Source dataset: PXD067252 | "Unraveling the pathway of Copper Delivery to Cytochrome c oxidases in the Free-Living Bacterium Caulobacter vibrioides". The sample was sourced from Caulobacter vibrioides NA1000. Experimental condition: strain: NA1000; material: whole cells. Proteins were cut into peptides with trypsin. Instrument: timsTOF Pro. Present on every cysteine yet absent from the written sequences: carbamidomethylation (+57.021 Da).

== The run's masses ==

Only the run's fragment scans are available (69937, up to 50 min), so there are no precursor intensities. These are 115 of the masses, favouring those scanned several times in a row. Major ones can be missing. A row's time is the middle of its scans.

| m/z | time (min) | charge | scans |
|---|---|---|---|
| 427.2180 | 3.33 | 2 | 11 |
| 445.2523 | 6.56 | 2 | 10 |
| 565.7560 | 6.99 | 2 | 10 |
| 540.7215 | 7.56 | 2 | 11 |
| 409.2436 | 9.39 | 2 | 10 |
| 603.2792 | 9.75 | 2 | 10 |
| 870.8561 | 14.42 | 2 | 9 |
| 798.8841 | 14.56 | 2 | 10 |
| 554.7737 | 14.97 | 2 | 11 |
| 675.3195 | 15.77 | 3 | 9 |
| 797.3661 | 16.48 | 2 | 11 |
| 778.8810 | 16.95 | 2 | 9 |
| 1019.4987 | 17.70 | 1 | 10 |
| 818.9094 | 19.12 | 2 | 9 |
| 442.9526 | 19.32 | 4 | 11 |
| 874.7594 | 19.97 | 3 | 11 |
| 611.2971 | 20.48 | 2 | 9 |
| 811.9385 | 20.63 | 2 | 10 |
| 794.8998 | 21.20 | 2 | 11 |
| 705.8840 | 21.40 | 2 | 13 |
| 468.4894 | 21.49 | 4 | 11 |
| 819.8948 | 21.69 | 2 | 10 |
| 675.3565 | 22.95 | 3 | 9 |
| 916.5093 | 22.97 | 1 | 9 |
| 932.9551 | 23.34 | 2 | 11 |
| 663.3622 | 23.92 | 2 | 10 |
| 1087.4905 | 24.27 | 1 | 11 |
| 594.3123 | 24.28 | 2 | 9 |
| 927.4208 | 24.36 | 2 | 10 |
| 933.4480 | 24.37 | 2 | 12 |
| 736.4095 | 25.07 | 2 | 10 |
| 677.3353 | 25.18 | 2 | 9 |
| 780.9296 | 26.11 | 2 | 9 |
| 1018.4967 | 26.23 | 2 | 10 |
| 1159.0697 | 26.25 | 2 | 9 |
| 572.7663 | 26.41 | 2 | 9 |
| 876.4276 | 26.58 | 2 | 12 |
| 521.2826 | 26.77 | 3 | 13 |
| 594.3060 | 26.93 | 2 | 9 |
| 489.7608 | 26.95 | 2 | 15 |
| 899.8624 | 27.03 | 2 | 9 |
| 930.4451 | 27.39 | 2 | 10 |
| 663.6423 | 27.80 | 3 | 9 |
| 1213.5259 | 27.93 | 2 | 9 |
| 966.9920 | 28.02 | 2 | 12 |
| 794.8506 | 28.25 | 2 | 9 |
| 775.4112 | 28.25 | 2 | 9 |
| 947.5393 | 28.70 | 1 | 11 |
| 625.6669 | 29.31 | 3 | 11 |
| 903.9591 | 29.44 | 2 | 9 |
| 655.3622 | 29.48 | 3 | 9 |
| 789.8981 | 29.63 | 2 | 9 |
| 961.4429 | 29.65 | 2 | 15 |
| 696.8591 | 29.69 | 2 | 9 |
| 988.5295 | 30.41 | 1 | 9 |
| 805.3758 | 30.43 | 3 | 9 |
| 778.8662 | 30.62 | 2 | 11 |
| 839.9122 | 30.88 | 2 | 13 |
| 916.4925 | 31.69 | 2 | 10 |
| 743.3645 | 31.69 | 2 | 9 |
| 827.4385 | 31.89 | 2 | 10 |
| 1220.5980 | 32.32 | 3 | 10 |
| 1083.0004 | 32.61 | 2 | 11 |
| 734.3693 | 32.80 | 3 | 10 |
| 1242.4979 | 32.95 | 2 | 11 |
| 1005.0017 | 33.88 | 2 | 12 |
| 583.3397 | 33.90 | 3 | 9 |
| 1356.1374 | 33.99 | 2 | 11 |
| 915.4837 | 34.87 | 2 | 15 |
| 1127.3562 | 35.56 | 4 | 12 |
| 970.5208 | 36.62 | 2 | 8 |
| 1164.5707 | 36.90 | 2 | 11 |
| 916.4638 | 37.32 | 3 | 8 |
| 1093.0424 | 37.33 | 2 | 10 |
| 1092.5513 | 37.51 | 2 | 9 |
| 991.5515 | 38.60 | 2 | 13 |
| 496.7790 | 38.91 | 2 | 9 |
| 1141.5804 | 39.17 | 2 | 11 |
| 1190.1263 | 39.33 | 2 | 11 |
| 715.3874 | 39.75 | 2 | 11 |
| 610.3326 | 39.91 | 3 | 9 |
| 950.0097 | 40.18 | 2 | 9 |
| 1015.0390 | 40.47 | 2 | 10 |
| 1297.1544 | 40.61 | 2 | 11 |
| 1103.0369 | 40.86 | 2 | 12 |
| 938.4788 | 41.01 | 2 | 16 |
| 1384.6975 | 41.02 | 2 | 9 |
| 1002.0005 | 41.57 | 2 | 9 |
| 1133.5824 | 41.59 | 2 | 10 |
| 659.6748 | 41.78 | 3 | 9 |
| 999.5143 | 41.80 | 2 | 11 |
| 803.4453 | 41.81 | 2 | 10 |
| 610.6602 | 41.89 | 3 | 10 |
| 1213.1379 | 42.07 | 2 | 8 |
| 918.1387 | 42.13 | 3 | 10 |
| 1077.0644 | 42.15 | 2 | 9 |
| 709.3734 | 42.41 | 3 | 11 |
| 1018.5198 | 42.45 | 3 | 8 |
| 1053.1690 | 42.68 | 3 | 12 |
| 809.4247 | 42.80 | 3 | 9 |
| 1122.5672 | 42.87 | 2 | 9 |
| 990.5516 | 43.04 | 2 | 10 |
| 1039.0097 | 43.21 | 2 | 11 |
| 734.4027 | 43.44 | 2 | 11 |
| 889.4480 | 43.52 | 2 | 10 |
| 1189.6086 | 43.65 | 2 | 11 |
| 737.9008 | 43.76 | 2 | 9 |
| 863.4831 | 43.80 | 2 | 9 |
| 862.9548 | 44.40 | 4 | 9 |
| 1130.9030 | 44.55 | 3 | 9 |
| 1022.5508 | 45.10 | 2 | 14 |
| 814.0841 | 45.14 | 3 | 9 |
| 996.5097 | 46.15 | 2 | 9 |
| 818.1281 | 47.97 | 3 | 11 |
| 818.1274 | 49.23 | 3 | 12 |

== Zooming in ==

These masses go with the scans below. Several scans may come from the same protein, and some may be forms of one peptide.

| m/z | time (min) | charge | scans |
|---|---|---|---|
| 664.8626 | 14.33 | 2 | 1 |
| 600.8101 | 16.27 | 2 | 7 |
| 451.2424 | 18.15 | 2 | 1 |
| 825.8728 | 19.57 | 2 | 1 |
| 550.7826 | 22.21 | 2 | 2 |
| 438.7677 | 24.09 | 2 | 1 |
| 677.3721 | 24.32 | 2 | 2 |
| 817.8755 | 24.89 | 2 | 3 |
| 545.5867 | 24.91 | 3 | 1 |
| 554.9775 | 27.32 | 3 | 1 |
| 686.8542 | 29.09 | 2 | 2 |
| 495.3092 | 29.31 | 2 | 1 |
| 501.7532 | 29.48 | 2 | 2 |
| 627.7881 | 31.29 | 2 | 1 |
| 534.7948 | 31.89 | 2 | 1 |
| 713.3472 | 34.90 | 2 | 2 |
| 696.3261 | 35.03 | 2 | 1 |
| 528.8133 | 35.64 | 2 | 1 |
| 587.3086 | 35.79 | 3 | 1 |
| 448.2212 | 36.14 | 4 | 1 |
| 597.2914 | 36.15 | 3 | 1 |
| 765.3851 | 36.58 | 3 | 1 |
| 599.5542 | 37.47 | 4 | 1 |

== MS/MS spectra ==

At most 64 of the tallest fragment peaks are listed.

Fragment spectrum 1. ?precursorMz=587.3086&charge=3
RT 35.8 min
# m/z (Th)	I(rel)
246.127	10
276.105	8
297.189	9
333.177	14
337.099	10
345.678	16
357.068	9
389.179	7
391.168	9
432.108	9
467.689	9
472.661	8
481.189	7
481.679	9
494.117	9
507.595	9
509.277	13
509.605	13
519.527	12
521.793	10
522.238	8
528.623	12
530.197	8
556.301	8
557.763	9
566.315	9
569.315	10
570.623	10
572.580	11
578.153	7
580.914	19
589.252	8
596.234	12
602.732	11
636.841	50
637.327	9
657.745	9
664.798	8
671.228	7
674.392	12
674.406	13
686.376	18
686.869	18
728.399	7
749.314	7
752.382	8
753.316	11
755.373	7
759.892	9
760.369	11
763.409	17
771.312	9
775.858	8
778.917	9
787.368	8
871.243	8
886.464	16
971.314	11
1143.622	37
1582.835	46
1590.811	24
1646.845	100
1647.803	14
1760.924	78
Ion assignments:
  674.392 y5
  886.464 y7
  521.793 y8 2+
  1143.622 y9
  636.841 y10 2+
  686.376 y11 2+
  759.892 y12 2+
  1646.845 y14
  389.179 b4
  1582.835 y14-CH4SO
Assignment: IGAM(ox)VETRPDWLISR 99%
From: Isoleucine--tRNA ligase (ileS, Q9AAA5)

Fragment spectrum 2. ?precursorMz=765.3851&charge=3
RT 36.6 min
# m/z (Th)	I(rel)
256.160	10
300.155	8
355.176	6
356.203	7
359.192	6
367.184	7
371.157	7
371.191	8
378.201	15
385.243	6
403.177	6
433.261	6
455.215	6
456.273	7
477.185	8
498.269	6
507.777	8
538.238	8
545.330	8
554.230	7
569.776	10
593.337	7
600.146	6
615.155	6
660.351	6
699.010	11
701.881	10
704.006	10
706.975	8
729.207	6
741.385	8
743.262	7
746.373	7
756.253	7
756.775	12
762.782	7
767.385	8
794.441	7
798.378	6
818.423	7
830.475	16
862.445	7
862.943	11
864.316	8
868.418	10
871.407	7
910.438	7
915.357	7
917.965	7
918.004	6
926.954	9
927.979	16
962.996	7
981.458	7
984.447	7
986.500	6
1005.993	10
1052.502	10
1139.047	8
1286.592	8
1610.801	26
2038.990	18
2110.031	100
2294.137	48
Ion assignments:
  830.475 y7
  741.385 y12 2+
  1610.801 y13
  862.445 y14 2+
  926.954 y15 2+
  2038.990 y17
  2110.031 y18
  371.191 b4
  456.273 y8-H2O 2+
  917.965 y15-H2O 2+
  2294.137 precursor
  300.155 LAD internal
  498.269 PTIW internal
  862.943 y14 2+ 13C
Assignment: ALADAEIEYHDHVSPTIWVK 90%
From: Isoleucine--tRNA ligase (ileS, Q9AAA5)

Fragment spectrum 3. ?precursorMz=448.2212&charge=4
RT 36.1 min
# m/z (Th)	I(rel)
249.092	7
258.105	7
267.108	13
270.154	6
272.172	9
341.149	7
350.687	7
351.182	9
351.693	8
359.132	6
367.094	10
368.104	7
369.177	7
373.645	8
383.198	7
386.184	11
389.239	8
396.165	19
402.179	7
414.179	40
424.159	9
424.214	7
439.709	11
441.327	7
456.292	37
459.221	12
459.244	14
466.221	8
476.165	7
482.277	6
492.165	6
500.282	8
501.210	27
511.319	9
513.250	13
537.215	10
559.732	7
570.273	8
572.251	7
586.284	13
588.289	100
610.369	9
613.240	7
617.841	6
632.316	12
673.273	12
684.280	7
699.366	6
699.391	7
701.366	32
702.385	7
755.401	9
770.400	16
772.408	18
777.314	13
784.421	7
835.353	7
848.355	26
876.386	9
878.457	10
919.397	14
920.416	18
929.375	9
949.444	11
Ion assignments:
  459.244 y3
  588.289 y4
  701.366 y5
  772.408 y6
  513.250 b4
  876.386 b7
  570.273 y4-H2O
  386.184 HFT internal
  396.165 FEH-H2O internal
  414.179 FEH internal
  501.210 HFTD internal
Assignment: VFEHFTDAAALEFHR 90%
From: Antibiotic biosynthesis monooxygenase family protein (CCNA_00194, A0A0H3C5D2)

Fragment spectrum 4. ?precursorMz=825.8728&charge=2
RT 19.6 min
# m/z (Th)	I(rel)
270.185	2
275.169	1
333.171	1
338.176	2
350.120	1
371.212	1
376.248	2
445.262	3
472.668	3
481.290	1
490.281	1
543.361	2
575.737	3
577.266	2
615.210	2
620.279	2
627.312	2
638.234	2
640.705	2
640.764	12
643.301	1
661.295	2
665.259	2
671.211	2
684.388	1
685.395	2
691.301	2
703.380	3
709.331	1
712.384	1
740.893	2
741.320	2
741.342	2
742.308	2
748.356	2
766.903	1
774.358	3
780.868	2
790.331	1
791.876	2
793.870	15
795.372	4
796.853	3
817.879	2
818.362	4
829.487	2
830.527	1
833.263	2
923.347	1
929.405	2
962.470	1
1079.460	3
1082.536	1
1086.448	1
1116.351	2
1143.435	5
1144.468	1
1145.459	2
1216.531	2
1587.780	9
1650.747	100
Ion assignments:
  333.171 y3
  691.301 y6
  1086.448 y9
  640.764 y11 2+
  270.185 b3
  712.384 b7
  1216.531 y11-CH4SO
  490.281 b5-H2O
  684.388 a7
  1650.747 precursor
Assignment: AVVTHGFTM(ox)DENGEK 90%
From: Isoleucine--tRNA ligase (ileS, Q9AAA5)

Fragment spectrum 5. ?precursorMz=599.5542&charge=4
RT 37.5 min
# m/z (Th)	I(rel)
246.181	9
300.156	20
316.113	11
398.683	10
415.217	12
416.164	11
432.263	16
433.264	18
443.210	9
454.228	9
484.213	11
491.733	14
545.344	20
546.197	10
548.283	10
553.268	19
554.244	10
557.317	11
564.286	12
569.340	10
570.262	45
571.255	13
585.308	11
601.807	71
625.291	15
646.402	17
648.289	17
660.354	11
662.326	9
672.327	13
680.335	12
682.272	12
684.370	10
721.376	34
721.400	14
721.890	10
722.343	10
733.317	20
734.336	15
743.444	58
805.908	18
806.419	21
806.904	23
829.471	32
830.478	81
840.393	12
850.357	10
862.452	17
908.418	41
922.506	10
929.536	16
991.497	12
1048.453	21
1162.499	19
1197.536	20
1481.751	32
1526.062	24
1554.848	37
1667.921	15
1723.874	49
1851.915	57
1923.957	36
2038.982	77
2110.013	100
Against scan 2, this peptide measures about 101.05 Da heavier. Recurring here: that scan's y7, y14 2+, y17 and y18.
Ion assignments:
  246.181 y2
  432.263 y3
  545.344 y4
  646.402 y5
  743.444 y6
  830.478 y7
  929.536 y8
  1481.751 y12
  805.908 y13 2+
  1723.874 y14
  862.452 y14 2+
  1923.957 y16
  2038.982 y17
  680.335 y17 3+
  2110.013 y18
  672.327 b7
  454.228 b5-H2O
  300.156 LAD internal
  316.113 DAE internal
  443.210 AEIE internal
Assignment: TALADAEIEYHDHVSPTIWVK 99%
From: Isoleucine--tRNA ligase (ileS, Q9AAA5)

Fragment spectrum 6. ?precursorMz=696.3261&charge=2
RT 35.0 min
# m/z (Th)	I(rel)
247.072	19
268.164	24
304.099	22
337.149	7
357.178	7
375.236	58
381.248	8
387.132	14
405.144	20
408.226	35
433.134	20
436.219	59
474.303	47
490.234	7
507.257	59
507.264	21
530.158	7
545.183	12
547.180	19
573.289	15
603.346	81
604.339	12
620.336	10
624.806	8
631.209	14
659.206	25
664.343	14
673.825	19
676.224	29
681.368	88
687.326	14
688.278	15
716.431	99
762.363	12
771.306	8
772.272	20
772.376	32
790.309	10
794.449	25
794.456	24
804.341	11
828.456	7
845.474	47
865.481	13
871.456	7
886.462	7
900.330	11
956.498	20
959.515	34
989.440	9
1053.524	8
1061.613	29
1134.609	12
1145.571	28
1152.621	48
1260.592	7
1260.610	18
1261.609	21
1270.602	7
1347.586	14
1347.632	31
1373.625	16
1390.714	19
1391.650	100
Ion assignments:
  375.236 y3
  474.303 y4
  603.346 y5
  716.431 y6
  845.474 y7
  959.515 y8
  1145.571 y10
  573.289 y10 2+
  1260.610 y11
  247.072 b2
  304.099 b3
  433.134 b4
  547.180 b5
  676.224 b6
  828.456 y7-NH3
  530.158 b5-NH3
  659.206 b6-NH3
  771.306 b7-H2O
  772.272 b7-NH3
  900.330 b8-H2O
  405.144 a4
  687.326 precursor-H2O 2+
  1391.650 precursor
  357.178 NEL internal
  1261.609 y11 13C
Assignment: MDGENELEVLSR 99%
From: Thiamine monophosphate synthase TenI (CCNA_03862, A0A0H3CDD5)

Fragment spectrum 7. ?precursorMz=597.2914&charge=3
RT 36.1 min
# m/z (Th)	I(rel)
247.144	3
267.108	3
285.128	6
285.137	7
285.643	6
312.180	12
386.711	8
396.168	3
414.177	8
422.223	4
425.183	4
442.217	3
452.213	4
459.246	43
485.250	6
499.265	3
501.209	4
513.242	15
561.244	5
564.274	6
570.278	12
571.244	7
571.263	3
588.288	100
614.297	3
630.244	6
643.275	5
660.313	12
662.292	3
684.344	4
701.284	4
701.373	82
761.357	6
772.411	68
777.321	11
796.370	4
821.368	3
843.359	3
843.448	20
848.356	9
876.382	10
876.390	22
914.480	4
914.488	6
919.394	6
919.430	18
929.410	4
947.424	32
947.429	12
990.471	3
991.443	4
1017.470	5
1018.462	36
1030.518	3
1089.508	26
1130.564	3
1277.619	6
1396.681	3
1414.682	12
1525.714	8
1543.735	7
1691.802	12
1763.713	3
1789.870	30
The same neutral mass as scan 3, at another charge and at about the same time. The peaks in common include scan 3's b4, b7, y3, y4, y5 and y6.
Ion assignments:
  312.180 y2
  459.246 y3
  588.288 y4
  701.373 y5
  772.411 y6
  386.711 y6 2+
  843.448 y7
  422.223 y7 2+
  914.488 y8
  1130.564 y10
  1277.619 y11
  1414.682 y12
  1543.735 y13
  564.274 y14 3+
  247.144 b2
  513.242 b4
  660.313 b5
  761.357 b6
  876.390 b7
  947.424 b8
  1018.462 b9
  1089.508 b10
  442.217 y3-NH3
  570.278 y4-H2O
  571.263 y4-NH3
  285.643 y4-H2O 2+
  684.344 y5-NH3
  1396.681 y12-H2O
  1525.714 y13-H2O
  929.410 b8-H2O
  485.250 a4
  919.430 a8
  990.471 a9
  1789.870 precursor
  267.108 EH internal
  285.137 HF internal
  396.168 FEH-H2O internal
  414.177 FEH internal
  501.209 HFTD internal
  561.244 FEHF internal
Assignment: VFEHFTDAAALEFHR 99%
From: Antibiotic biosynthesis monooxygenase family protein (CCNA_00194, A0A0H3C5D2)

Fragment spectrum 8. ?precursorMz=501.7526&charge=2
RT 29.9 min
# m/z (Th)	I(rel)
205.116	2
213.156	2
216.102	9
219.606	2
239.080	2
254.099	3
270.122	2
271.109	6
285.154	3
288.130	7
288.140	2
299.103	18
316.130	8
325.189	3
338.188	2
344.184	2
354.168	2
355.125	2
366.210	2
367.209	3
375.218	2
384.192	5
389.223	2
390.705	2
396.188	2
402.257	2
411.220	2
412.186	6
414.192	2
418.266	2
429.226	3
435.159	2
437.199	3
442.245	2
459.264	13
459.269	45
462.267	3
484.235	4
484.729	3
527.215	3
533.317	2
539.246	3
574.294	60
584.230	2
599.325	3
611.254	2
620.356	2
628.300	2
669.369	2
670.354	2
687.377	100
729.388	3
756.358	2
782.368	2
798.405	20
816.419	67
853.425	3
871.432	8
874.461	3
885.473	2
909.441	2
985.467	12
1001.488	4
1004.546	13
Ion assignments:
  459.269 y4
  574.294 y5
  687.377 y6
  816.419 y7
  316.130 b2
  442.245 y4-NH3
  669.369 y6-H2O
  670.354 y6-NH3
  798.405 y7-H2O
  285.154 GQV internal
Assignment: WELDGQVR 99%
From: Isoleucine--tRNA ligase (ileS, Q9AAA5)

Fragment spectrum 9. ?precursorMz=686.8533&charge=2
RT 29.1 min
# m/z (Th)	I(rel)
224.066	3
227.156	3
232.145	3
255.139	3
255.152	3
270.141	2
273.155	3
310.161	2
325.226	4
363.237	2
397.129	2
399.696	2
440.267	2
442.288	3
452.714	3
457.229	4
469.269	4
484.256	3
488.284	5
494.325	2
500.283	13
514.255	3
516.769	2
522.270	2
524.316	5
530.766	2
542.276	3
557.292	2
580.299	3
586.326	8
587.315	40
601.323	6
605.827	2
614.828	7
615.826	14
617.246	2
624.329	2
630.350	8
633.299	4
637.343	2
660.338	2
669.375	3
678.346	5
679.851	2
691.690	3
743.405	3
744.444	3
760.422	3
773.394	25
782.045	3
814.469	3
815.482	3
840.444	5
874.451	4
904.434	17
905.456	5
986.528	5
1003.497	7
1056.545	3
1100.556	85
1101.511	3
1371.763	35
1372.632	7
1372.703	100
Ion assignments:
  500.283 y4
  587.315 y5
  773.394 y6
  904.434 y7
  1003.497 y8
  1100.556 y9
  614.828 y10 2+
  273.155 b3
  605.827 y10-H2O 2+
  678.346 precursor-NH3 2+
  1372.703 precursor
  325.226 KPV internal
Assignment: GSKPVMWSPVER 99%
From: Isoleucine--tRNA ligase (ileS, Q9AAA5)

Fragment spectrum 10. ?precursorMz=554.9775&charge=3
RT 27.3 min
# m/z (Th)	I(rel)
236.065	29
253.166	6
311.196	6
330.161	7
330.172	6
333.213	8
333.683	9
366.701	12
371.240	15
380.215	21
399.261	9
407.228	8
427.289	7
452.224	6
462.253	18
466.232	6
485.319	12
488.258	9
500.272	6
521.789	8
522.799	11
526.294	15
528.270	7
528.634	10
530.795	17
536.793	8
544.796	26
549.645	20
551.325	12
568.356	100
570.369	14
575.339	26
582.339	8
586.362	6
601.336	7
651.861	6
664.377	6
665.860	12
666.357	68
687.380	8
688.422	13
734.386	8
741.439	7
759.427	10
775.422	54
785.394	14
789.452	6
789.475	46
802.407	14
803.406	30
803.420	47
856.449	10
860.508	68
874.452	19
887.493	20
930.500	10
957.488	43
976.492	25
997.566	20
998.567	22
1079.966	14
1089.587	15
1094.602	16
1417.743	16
Ion assignments:
  789.452 y7
  860.508 y8
  775.422 y14 2+
  528.270 b5
  803.420 b7
  874.452 b8
  665.860 b13 2+
  666.357 y12-H2O 2+
  856.449 b8-H2O
Assignment: LAEDVFKAAKVASWK 80%; anything else 20%
From: Isoleucine--tRNA ligase (ileS, Q9AAA5), if the peptide is right

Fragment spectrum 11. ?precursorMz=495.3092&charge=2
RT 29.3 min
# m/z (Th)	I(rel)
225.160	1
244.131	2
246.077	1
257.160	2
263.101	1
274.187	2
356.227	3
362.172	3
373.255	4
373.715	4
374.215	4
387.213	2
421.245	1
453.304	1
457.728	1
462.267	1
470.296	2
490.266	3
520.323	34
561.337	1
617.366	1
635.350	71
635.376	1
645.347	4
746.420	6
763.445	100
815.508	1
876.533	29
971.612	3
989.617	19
Ion assignments:
  274.187 y2
  373.255 y3
  520.323 y4
  635.350 y5
  763.445 y6
  876.533 y7
  470.296 b4
  617.366 b5
  815.508 b7
  257.160 y2-NH3
  356.227 y3-NH3
  746.420 y6-NH3
  373.715 y6-NH3 2+
  989.617 precursor
  244.131 KD internal
  263.101 DF internal
  362.172 DFV internal
  490.266 KDFV internal
Assignment: ILKDFVVR 99%
From: Isoleucine--tRNA ligase (ileS, Q9AAA5)

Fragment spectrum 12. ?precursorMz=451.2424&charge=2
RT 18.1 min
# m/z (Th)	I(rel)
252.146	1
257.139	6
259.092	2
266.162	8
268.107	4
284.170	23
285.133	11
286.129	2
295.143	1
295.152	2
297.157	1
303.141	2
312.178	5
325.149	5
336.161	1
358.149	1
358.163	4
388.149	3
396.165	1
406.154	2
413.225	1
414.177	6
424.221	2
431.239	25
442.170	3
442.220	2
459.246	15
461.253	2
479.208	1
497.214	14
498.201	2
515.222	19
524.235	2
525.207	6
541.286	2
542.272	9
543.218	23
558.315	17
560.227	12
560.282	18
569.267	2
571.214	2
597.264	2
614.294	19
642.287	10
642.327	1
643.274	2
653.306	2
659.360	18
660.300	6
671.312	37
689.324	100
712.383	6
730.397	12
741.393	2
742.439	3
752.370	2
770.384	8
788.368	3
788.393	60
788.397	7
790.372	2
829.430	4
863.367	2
Ion assignments:
  284.170 y2
  431.239 y3
  560.282 y4
  689.324 y5
  788.393 y6
  266.162 y2-H2O
  542.272 y4-H2O
  671.312 y5-H2O
  336.161 y5-H2O 2+
  770.384 y6-H2O
  257.139 FH-CO internal
  259.092 EE internal
  285.133 FH internal
  358.163 VEE internal
  396.165 EFH-H2O internal
  414.177 EFH internal
  543.218 EEFH internal
Assignment: IVEEFHK 99%
From: Isoleucine--tRNA ligase (ileS, Q9AAA5)

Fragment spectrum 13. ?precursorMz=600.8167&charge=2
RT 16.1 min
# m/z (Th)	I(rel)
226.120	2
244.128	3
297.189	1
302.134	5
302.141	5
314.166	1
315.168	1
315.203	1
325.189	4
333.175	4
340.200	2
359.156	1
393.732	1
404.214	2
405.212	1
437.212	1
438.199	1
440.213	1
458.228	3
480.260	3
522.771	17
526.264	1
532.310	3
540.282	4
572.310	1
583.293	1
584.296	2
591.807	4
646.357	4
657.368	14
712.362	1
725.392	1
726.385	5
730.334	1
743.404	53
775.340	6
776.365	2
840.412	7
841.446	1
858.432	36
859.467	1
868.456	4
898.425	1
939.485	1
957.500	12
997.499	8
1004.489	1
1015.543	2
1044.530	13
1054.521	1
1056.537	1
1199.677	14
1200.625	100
Ion assignments:
  333.175 y3
  404.214 y4
  532.310 y5
  646.357 y6
  743.404 y7
  858.432 y8
  957.500 y9
  1044.530 y10
  522.771 y10 2+
  572.310 y11 2+
  244.128 b3
  458.228 b5
  868.456 b9
  997.499 b10
  1054.521 b11
  315.168 y3-H2O
  725.392 y7-H2O
  726.385 y7-NH3
  840.412 y8-H2O
  939.485 y9-H2O
  226.120 b3-H2O
  325.189 b4-H2O
  440.213 b5-H2O
  591.807 precursor-H2O 2+
  1200.625 precursor
  302.134 SVD internal
  340.200 PNK internal
  540.282 PNKAE internal
Assignment: GVSVDPNKAEGK 99%
From: Isoleucine--tRNA ligase (ileS, Q9AAA5)

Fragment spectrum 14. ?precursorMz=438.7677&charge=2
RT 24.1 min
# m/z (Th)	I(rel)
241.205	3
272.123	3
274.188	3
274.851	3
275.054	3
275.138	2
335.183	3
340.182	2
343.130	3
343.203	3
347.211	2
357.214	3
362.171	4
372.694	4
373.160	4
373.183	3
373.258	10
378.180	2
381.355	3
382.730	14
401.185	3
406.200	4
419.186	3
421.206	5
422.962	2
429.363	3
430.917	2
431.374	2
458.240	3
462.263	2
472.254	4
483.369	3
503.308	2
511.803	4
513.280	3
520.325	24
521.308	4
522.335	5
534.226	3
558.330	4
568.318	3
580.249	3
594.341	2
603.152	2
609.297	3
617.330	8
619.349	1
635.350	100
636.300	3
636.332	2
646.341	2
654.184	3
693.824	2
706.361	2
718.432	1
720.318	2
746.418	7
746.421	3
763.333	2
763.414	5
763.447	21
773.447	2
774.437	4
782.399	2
Relative to scan 11, the neutral mass is about 113.08 Da lighter. Recurring here: that scan's y2, y3, y4, y5 and y6. Moved by the same mass: scan 11's b4 to 357.214 (b3 here).
Ion assignments:
  274.188 y2
  373.258 y3
  520.325 y4
  635.350 y5
  763.447 y6
  357.214 b3
  746.418 y6-NH3
  343.203 b6-NH3 2+
  362.171 DFV internal
Assignment: LKDFVVR 99%
From: Isoleucine--tRNA ligase (ileS, Q9AAA5)

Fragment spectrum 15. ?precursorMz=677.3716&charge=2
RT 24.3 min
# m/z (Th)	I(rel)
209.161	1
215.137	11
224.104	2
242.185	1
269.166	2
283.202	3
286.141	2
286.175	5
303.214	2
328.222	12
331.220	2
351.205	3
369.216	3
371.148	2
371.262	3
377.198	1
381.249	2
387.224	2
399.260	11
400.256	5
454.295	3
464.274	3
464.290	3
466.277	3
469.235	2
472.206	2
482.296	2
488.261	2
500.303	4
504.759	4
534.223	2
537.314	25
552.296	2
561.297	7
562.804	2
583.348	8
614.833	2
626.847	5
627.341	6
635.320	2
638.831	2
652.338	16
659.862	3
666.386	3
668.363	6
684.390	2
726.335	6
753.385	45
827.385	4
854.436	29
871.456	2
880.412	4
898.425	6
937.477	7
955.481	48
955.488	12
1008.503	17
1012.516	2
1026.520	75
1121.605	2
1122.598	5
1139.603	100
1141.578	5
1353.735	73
Ion assignments:
  303.214 y2
  466.277 y3
  537.314 y4
  652.338 y5
  753.385 y6
  377.198 y6 2+
  854.436 y7
  955.481 y8
  1026.520 y9
  1139.603 y10
  626.847 y11 2+
  215.137 b2
  328.222 b3
  399.260 b4
  500.303 b5
  635.320 y5-NH3
  937.477 y8-H2O
  469.235 y8-H2O 2+
  1008.503 y9-H2O
  504.759 y9-H2O 2+
  1121.605 y10-H2O
  561.297 y10-H2O 2+
  381.249 b4-H2O
  482.296 b5-H2O
  583.348 b6-H2O
  684.390 b7-H2O
  371.262 a4
  668.363 precursor-H2O 2+
  1353.735 precursor
  286.175 LAT internal
  387.224 LATT internal
Assignment: TILATTTDAYRK 99%
From: Isoleucine--tRNA ligase (ileS, Q9AAA5)

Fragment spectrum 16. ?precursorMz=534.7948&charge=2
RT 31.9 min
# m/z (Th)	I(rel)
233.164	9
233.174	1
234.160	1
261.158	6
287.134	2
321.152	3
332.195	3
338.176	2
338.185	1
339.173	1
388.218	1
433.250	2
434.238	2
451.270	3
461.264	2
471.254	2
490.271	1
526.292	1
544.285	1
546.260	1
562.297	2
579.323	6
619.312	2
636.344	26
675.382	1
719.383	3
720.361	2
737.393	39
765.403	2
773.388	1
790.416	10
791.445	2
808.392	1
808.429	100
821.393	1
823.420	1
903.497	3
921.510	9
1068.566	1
Ion assignments:
  338.185 y2
  451.270 y3
  579.323 y4
  636.344 y5
  737.393 y6
  808.429 y7
  921.510 y8
  461.264 y8 2+
  261.158 b2
  332.195 b3
  433.250 b4
  490.271 b5
  321.152 y2-NH3
  434.238 y3-NH3
  562.297 y4-NH3
  619.312 y5-NH3
  719.383 y6-H2O
  720.361 y6-NH3
  790.416 y7-H2O
  903.497 y8-H2O
  233.164 a2
  526.292 precursor-NH3 2+
  287.134 TGQ internal
Assignment: FLATGQLYR 99%
From: Isoleucine--tRNA ligase (ileS, Q9AAA5)

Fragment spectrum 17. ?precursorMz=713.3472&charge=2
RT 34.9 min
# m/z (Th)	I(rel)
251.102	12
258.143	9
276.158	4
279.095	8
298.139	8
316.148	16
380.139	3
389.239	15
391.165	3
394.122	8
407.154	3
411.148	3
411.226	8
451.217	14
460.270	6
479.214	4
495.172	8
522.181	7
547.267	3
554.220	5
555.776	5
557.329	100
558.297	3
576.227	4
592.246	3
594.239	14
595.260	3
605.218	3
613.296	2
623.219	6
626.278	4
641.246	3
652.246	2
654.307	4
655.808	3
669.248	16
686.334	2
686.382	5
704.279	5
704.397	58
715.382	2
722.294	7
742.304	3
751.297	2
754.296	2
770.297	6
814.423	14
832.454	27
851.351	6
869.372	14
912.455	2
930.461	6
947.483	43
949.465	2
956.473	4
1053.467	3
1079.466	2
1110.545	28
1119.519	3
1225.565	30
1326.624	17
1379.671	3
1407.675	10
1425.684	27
Ion assignments:
  276.158 y2
  389.239 y3
  460.270 y4
  557.329 y5
  704.397 y6
  832.454 y7
  947.483 y8
  1110.545 y9
  555.776 y9 2+
  1225.565 y10
  613.296 y10 2+
  1326.624 y11
  316.148 b3
  479.214 b4
  594.239 b5
  722.294 b6
  869.372 b7
  258.143 y2-H2O
  686.382 y6-H2O
  930.461 y8-NH3
  547.267 y9-NH3 2+
  298.139 b3-H2O
  576.227 b5-H2O
  704.279 b6-H2O
  851.351 b7-H2O
  451.217 a4
  1425.684 precursor
  251.102 DY-CO internal
  279.095 DY internal
  394.122 DYD internal
  407.154 YDQ internal
  411.226 PALE internal
  495.172 TDYD internal
  522.181 DYDQ internal
  554.220 YDQF internal
Assignment: VTDYDQFPALEK 99%
From: Isoleucine--tRNA ligase (ileS, Q9AAA5)

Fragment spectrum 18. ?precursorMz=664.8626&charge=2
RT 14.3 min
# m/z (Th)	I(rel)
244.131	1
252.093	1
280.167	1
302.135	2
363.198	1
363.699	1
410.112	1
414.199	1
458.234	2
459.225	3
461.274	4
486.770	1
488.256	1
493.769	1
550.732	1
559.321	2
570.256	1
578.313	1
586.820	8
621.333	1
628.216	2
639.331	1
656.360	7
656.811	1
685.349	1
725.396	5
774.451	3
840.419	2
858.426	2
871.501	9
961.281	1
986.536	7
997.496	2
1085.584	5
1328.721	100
Against scan 13, the neutral mass is about 128.09 Da heavier. Recurring here: scan 13's b3 and b10. Moved by the same mass: that scan's y3 to 461.274 (y4 here), y6 to 774.451 (y7 here), y7 to 871.501 (y8 here), y8 to 986.536 (y9 here), y9 to 1085.584 (y10 here).
Ion assignments:
  461.274 y4
  774.451 y7
  871.501 y8
  986.536 y9
  493.769 y9 2+
  1085.584 y10
  586.820 y11 2+
  244.131 b3
  997.496 b10
  578.313 y11-NH3 2+
  656.360 precursor-NH3 2+
  1328.721 precursor
  302.135 SVD internal
Assignment: GVSVDPNKAEGKK 99%
From: Isoleucine--tRNA ligase (ileS, Q9AAA5)

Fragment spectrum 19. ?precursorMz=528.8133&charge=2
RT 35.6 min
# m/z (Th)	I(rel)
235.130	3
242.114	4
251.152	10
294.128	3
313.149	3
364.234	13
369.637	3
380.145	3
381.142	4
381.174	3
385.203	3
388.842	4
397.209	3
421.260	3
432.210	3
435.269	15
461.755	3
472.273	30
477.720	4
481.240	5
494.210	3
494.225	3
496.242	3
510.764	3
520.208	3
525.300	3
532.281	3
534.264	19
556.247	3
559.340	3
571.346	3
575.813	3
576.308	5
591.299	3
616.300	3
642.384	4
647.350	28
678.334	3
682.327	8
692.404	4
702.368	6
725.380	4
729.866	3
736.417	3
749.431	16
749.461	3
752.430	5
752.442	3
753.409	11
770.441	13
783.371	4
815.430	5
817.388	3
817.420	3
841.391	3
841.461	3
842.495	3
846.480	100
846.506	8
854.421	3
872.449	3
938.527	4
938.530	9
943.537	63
Ion assignments:
  421.260 y3
  692.404 y6
  749.431 y7
  846.480 y8
  943.537 y9
  472.273 y9 2+
  242.114 PGS internal
  313.149 PGSA internal
  525.300 PGSAIV internal
Assignment: LPPGSAIVFR 99%
From: Thiamine monophosphate synthase TenI (CCNA_03862, A0A0H3CDD5)

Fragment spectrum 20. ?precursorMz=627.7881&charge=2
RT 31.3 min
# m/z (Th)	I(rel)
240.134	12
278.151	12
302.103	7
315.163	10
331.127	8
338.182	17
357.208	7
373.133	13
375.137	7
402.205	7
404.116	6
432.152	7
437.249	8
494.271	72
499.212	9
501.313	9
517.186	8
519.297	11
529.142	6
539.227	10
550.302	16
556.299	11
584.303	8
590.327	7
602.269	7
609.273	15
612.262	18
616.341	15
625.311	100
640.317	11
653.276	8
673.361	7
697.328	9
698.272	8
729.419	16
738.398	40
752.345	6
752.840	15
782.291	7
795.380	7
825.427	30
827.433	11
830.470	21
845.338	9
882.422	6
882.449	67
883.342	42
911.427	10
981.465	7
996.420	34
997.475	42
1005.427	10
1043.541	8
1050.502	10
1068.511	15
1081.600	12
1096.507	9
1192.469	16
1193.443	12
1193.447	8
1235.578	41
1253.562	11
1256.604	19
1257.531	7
Ion assignments:
  338.182 y2
  882.449 y7
  1068.511 y9
  302.103 b3
  373.133 b4
  1050.502 y9-H2O
Assignment: ADDATTARDYR 90%
From: Isoleucine--tRNA ligase (ileS, Q9AAA5)

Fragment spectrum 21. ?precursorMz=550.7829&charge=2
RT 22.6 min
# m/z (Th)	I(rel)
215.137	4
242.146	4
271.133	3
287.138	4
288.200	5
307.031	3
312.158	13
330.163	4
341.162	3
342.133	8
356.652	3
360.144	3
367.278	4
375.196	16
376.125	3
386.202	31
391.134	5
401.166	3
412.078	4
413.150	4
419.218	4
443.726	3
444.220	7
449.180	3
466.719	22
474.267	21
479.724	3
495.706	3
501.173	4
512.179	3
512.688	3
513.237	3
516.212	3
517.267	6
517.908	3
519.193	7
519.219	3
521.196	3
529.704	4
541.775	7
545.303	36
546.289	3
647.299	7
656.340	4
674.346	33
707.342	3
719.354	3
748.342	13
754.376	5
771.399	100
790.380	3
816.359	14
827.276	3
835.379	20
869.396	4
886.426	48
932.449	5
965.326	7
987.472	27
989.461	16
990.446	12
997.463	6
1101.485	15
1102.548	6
Ion assignments:
  375.196 y3
  474.267 y4
  545.303 y5
  674.346 y6
  771.399 y7
  386.202 y7 2+
  886.426 y8
  987.472 y9
  215.137 b2
  330.163 b3
  287.138 y2-NH3
  656.340 y6-H2O
  754.376 y7-NH3
  869.396 y8-NH3
  312.158 b3-H2O
  541.775 precursor-H2O 2+
Assignment: ITDPEAVAER 99%
From: Thiamine monophosphate synthase TenI (CCNA_03862, A0A0H3CDD5)

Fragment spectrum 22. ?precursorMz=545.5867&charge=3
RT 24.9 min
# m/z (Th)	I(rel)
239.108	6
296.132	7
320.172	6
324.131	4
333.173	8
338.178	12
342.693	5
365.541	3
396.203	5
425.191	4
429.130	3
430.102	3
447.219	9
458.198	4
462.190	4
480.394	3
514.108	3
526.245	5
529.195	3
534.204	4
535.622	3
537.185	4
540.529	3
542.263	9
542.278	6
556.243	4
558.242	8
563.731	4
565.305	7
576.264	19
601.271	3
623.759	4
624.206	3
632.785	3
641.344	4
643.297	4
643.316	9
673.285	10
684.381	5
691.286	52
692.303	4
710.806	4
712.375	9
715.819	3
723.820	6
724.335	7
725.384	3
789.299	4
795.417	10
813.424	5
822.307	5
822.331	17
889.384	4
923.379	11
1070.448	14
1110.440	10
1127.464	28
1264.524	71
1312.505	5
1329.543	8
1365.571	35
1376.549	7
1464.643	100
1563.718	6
Relative to scan 4, this peptide measures about 15.99 Da lighter. The peaks in common include that scan's b7, y3 and y6. Moved by the same mass: that scan's y9 to 1070.448.
Ion assignments:
  333.173 y3
  447.219 y4
  576.264 y5
  691.286 y6
  822.331 y7
  923.379 y8
  462.190 y8 2+
  1070.448 y9
  1127.464 y10
  1264.524 y11
  1365.571 y12
  1464.643 y13
  1563.718 y14
  565.305 b6
  712.375 b7
  813.424 b8
  558.242 y5-H2O
  673.285 y6-H2O
  1110.440 y10-NH3
  623.759 y11-H2O 2+
  723.820 y13-H2O 2+
  795.417 b8-H2O
  684.381 a7
Assignment: AVVTHGFTMDENGEK 99%
From: Isoleucine--tRNA ligase (ileS, Q9AAA5)

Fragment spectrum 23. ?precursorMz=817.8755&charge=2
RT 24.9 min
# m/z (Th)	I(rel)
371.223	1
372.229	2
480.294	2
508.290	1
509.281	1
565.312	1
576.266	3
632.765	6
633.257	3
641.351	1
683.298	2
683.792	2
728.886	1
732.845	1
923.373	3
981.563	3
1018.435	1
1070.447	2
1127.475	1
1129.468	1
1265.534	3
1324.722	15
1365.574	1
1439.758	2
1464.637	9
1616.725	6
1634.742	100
Same neutral mass as scan 22, at another charge and at about the same time. The peaks in common include scan 22's b6, y5, y8, y9, y10, y12 and y13.
Ion assignments:
  576.266 y5
  923.373 y8
  1070.447 y9
  1127.475 y10
  632.765 y11 2+
  1365.574 y12
  683.298 y12 2+
  1464.637 y13
  371.223 b4
  508.290 b5
  565.312 b6
  480.294 a5
  1634.742 precursor
Assignment: AVVTHGFTMDENGEK 99%
From: Isoleucine--tRNA ligase (ileS, Q9AAA5)

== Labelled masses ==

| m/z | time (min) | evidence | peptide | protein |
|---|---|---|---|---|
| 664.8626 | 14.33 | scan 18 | GVSVDPNKAEGKK | ileS |
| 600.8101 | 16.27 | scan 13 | GVSVDPNKAEGK | ileS |
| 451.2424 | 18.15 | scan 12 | IVEEFHK | ileS |
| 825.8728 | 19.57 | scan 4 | AVVTHGFTM(ox)DENGEK | ileS |
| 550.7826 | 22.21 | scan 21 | ITDPEAVAER | Thiamine monophosphate synthase TenI (A0A0H3CDD5) |
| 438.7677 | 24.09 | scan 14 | LKDFVVR | ileS |
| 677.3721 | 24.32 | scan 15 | TILATTTDAYRK | ileS |
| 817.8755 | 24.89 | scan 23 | AVVTHGFTMDENGEK | ileS |
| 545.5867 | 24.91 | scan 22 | AVVTHGFTMDENGEK | ileS |
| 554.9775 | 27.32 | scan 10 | LAEDVFKAAKVASWK (uncertain) | ileS, if the peptide is right |
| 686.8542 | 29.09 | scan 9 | GSKPVMWSPVER | ileS |
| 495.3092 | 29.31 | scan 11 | ILKDFVVR | ileS |
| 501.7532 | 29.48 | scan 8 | WELDGQVR | ileS |
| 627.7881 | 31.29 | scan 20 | ADDATTARDYR | ileS |
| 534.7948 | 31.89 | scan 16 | FLATGQLYR | ileS |
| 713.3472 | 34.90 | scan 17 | VTDYDQFPALEK | ileS |
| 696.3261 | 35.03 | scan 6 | MDGENELEVLSR | Thiamine monophosphate synthase TenI (A0A0H3CDD5) |
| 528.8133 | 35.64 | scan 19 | LPPGSAIVFR | Thiamine monophosphate synthase TenI (A0A0H3CDD5) |
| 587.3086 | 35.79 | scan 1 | IGAM(ox)VETRPDWLISR | ileS |
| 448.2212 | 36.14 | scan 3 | VFEHFTDAAALEFHR | Antibiotic biosynthesis monooxygenase family protein (A0A0H3C5D2) |
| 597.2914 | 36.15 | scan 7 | VFEHFTDAAALEFHR | Antibiotic biosynthesis monooxygenase family protein (A0A0H3C5D2) |
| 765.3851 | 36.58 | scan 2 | ALADAEIEYHDHVSPTIWVK | ileS |
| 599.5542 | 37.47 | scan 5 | TALADAEIEYHDHVSPTIWVK | ileS |

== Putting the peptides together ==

- Scans 1, 2, 4, 5, 8, 9, 11, 12, 13, 14, 15, 16, 17, 18, 20, 22 and 23: 15 peptides of Isoleucine--tRNA ligase (ileS, Q9AAA5). These scans cover residues 2-12, 85-92, 180-228, 493-507, 628-642, 683-694, 715-726, 733-740 and 921-933 of its 969 residues. Scan 10 may belong here too.
- Scans 6, 19 and 21: 3 peptides of Thiamine monophosphate synthase TenI (CCNA_03862, A0A0H3CDD5). These scans cover residues 1-12 and 39-58 of its 206 residues.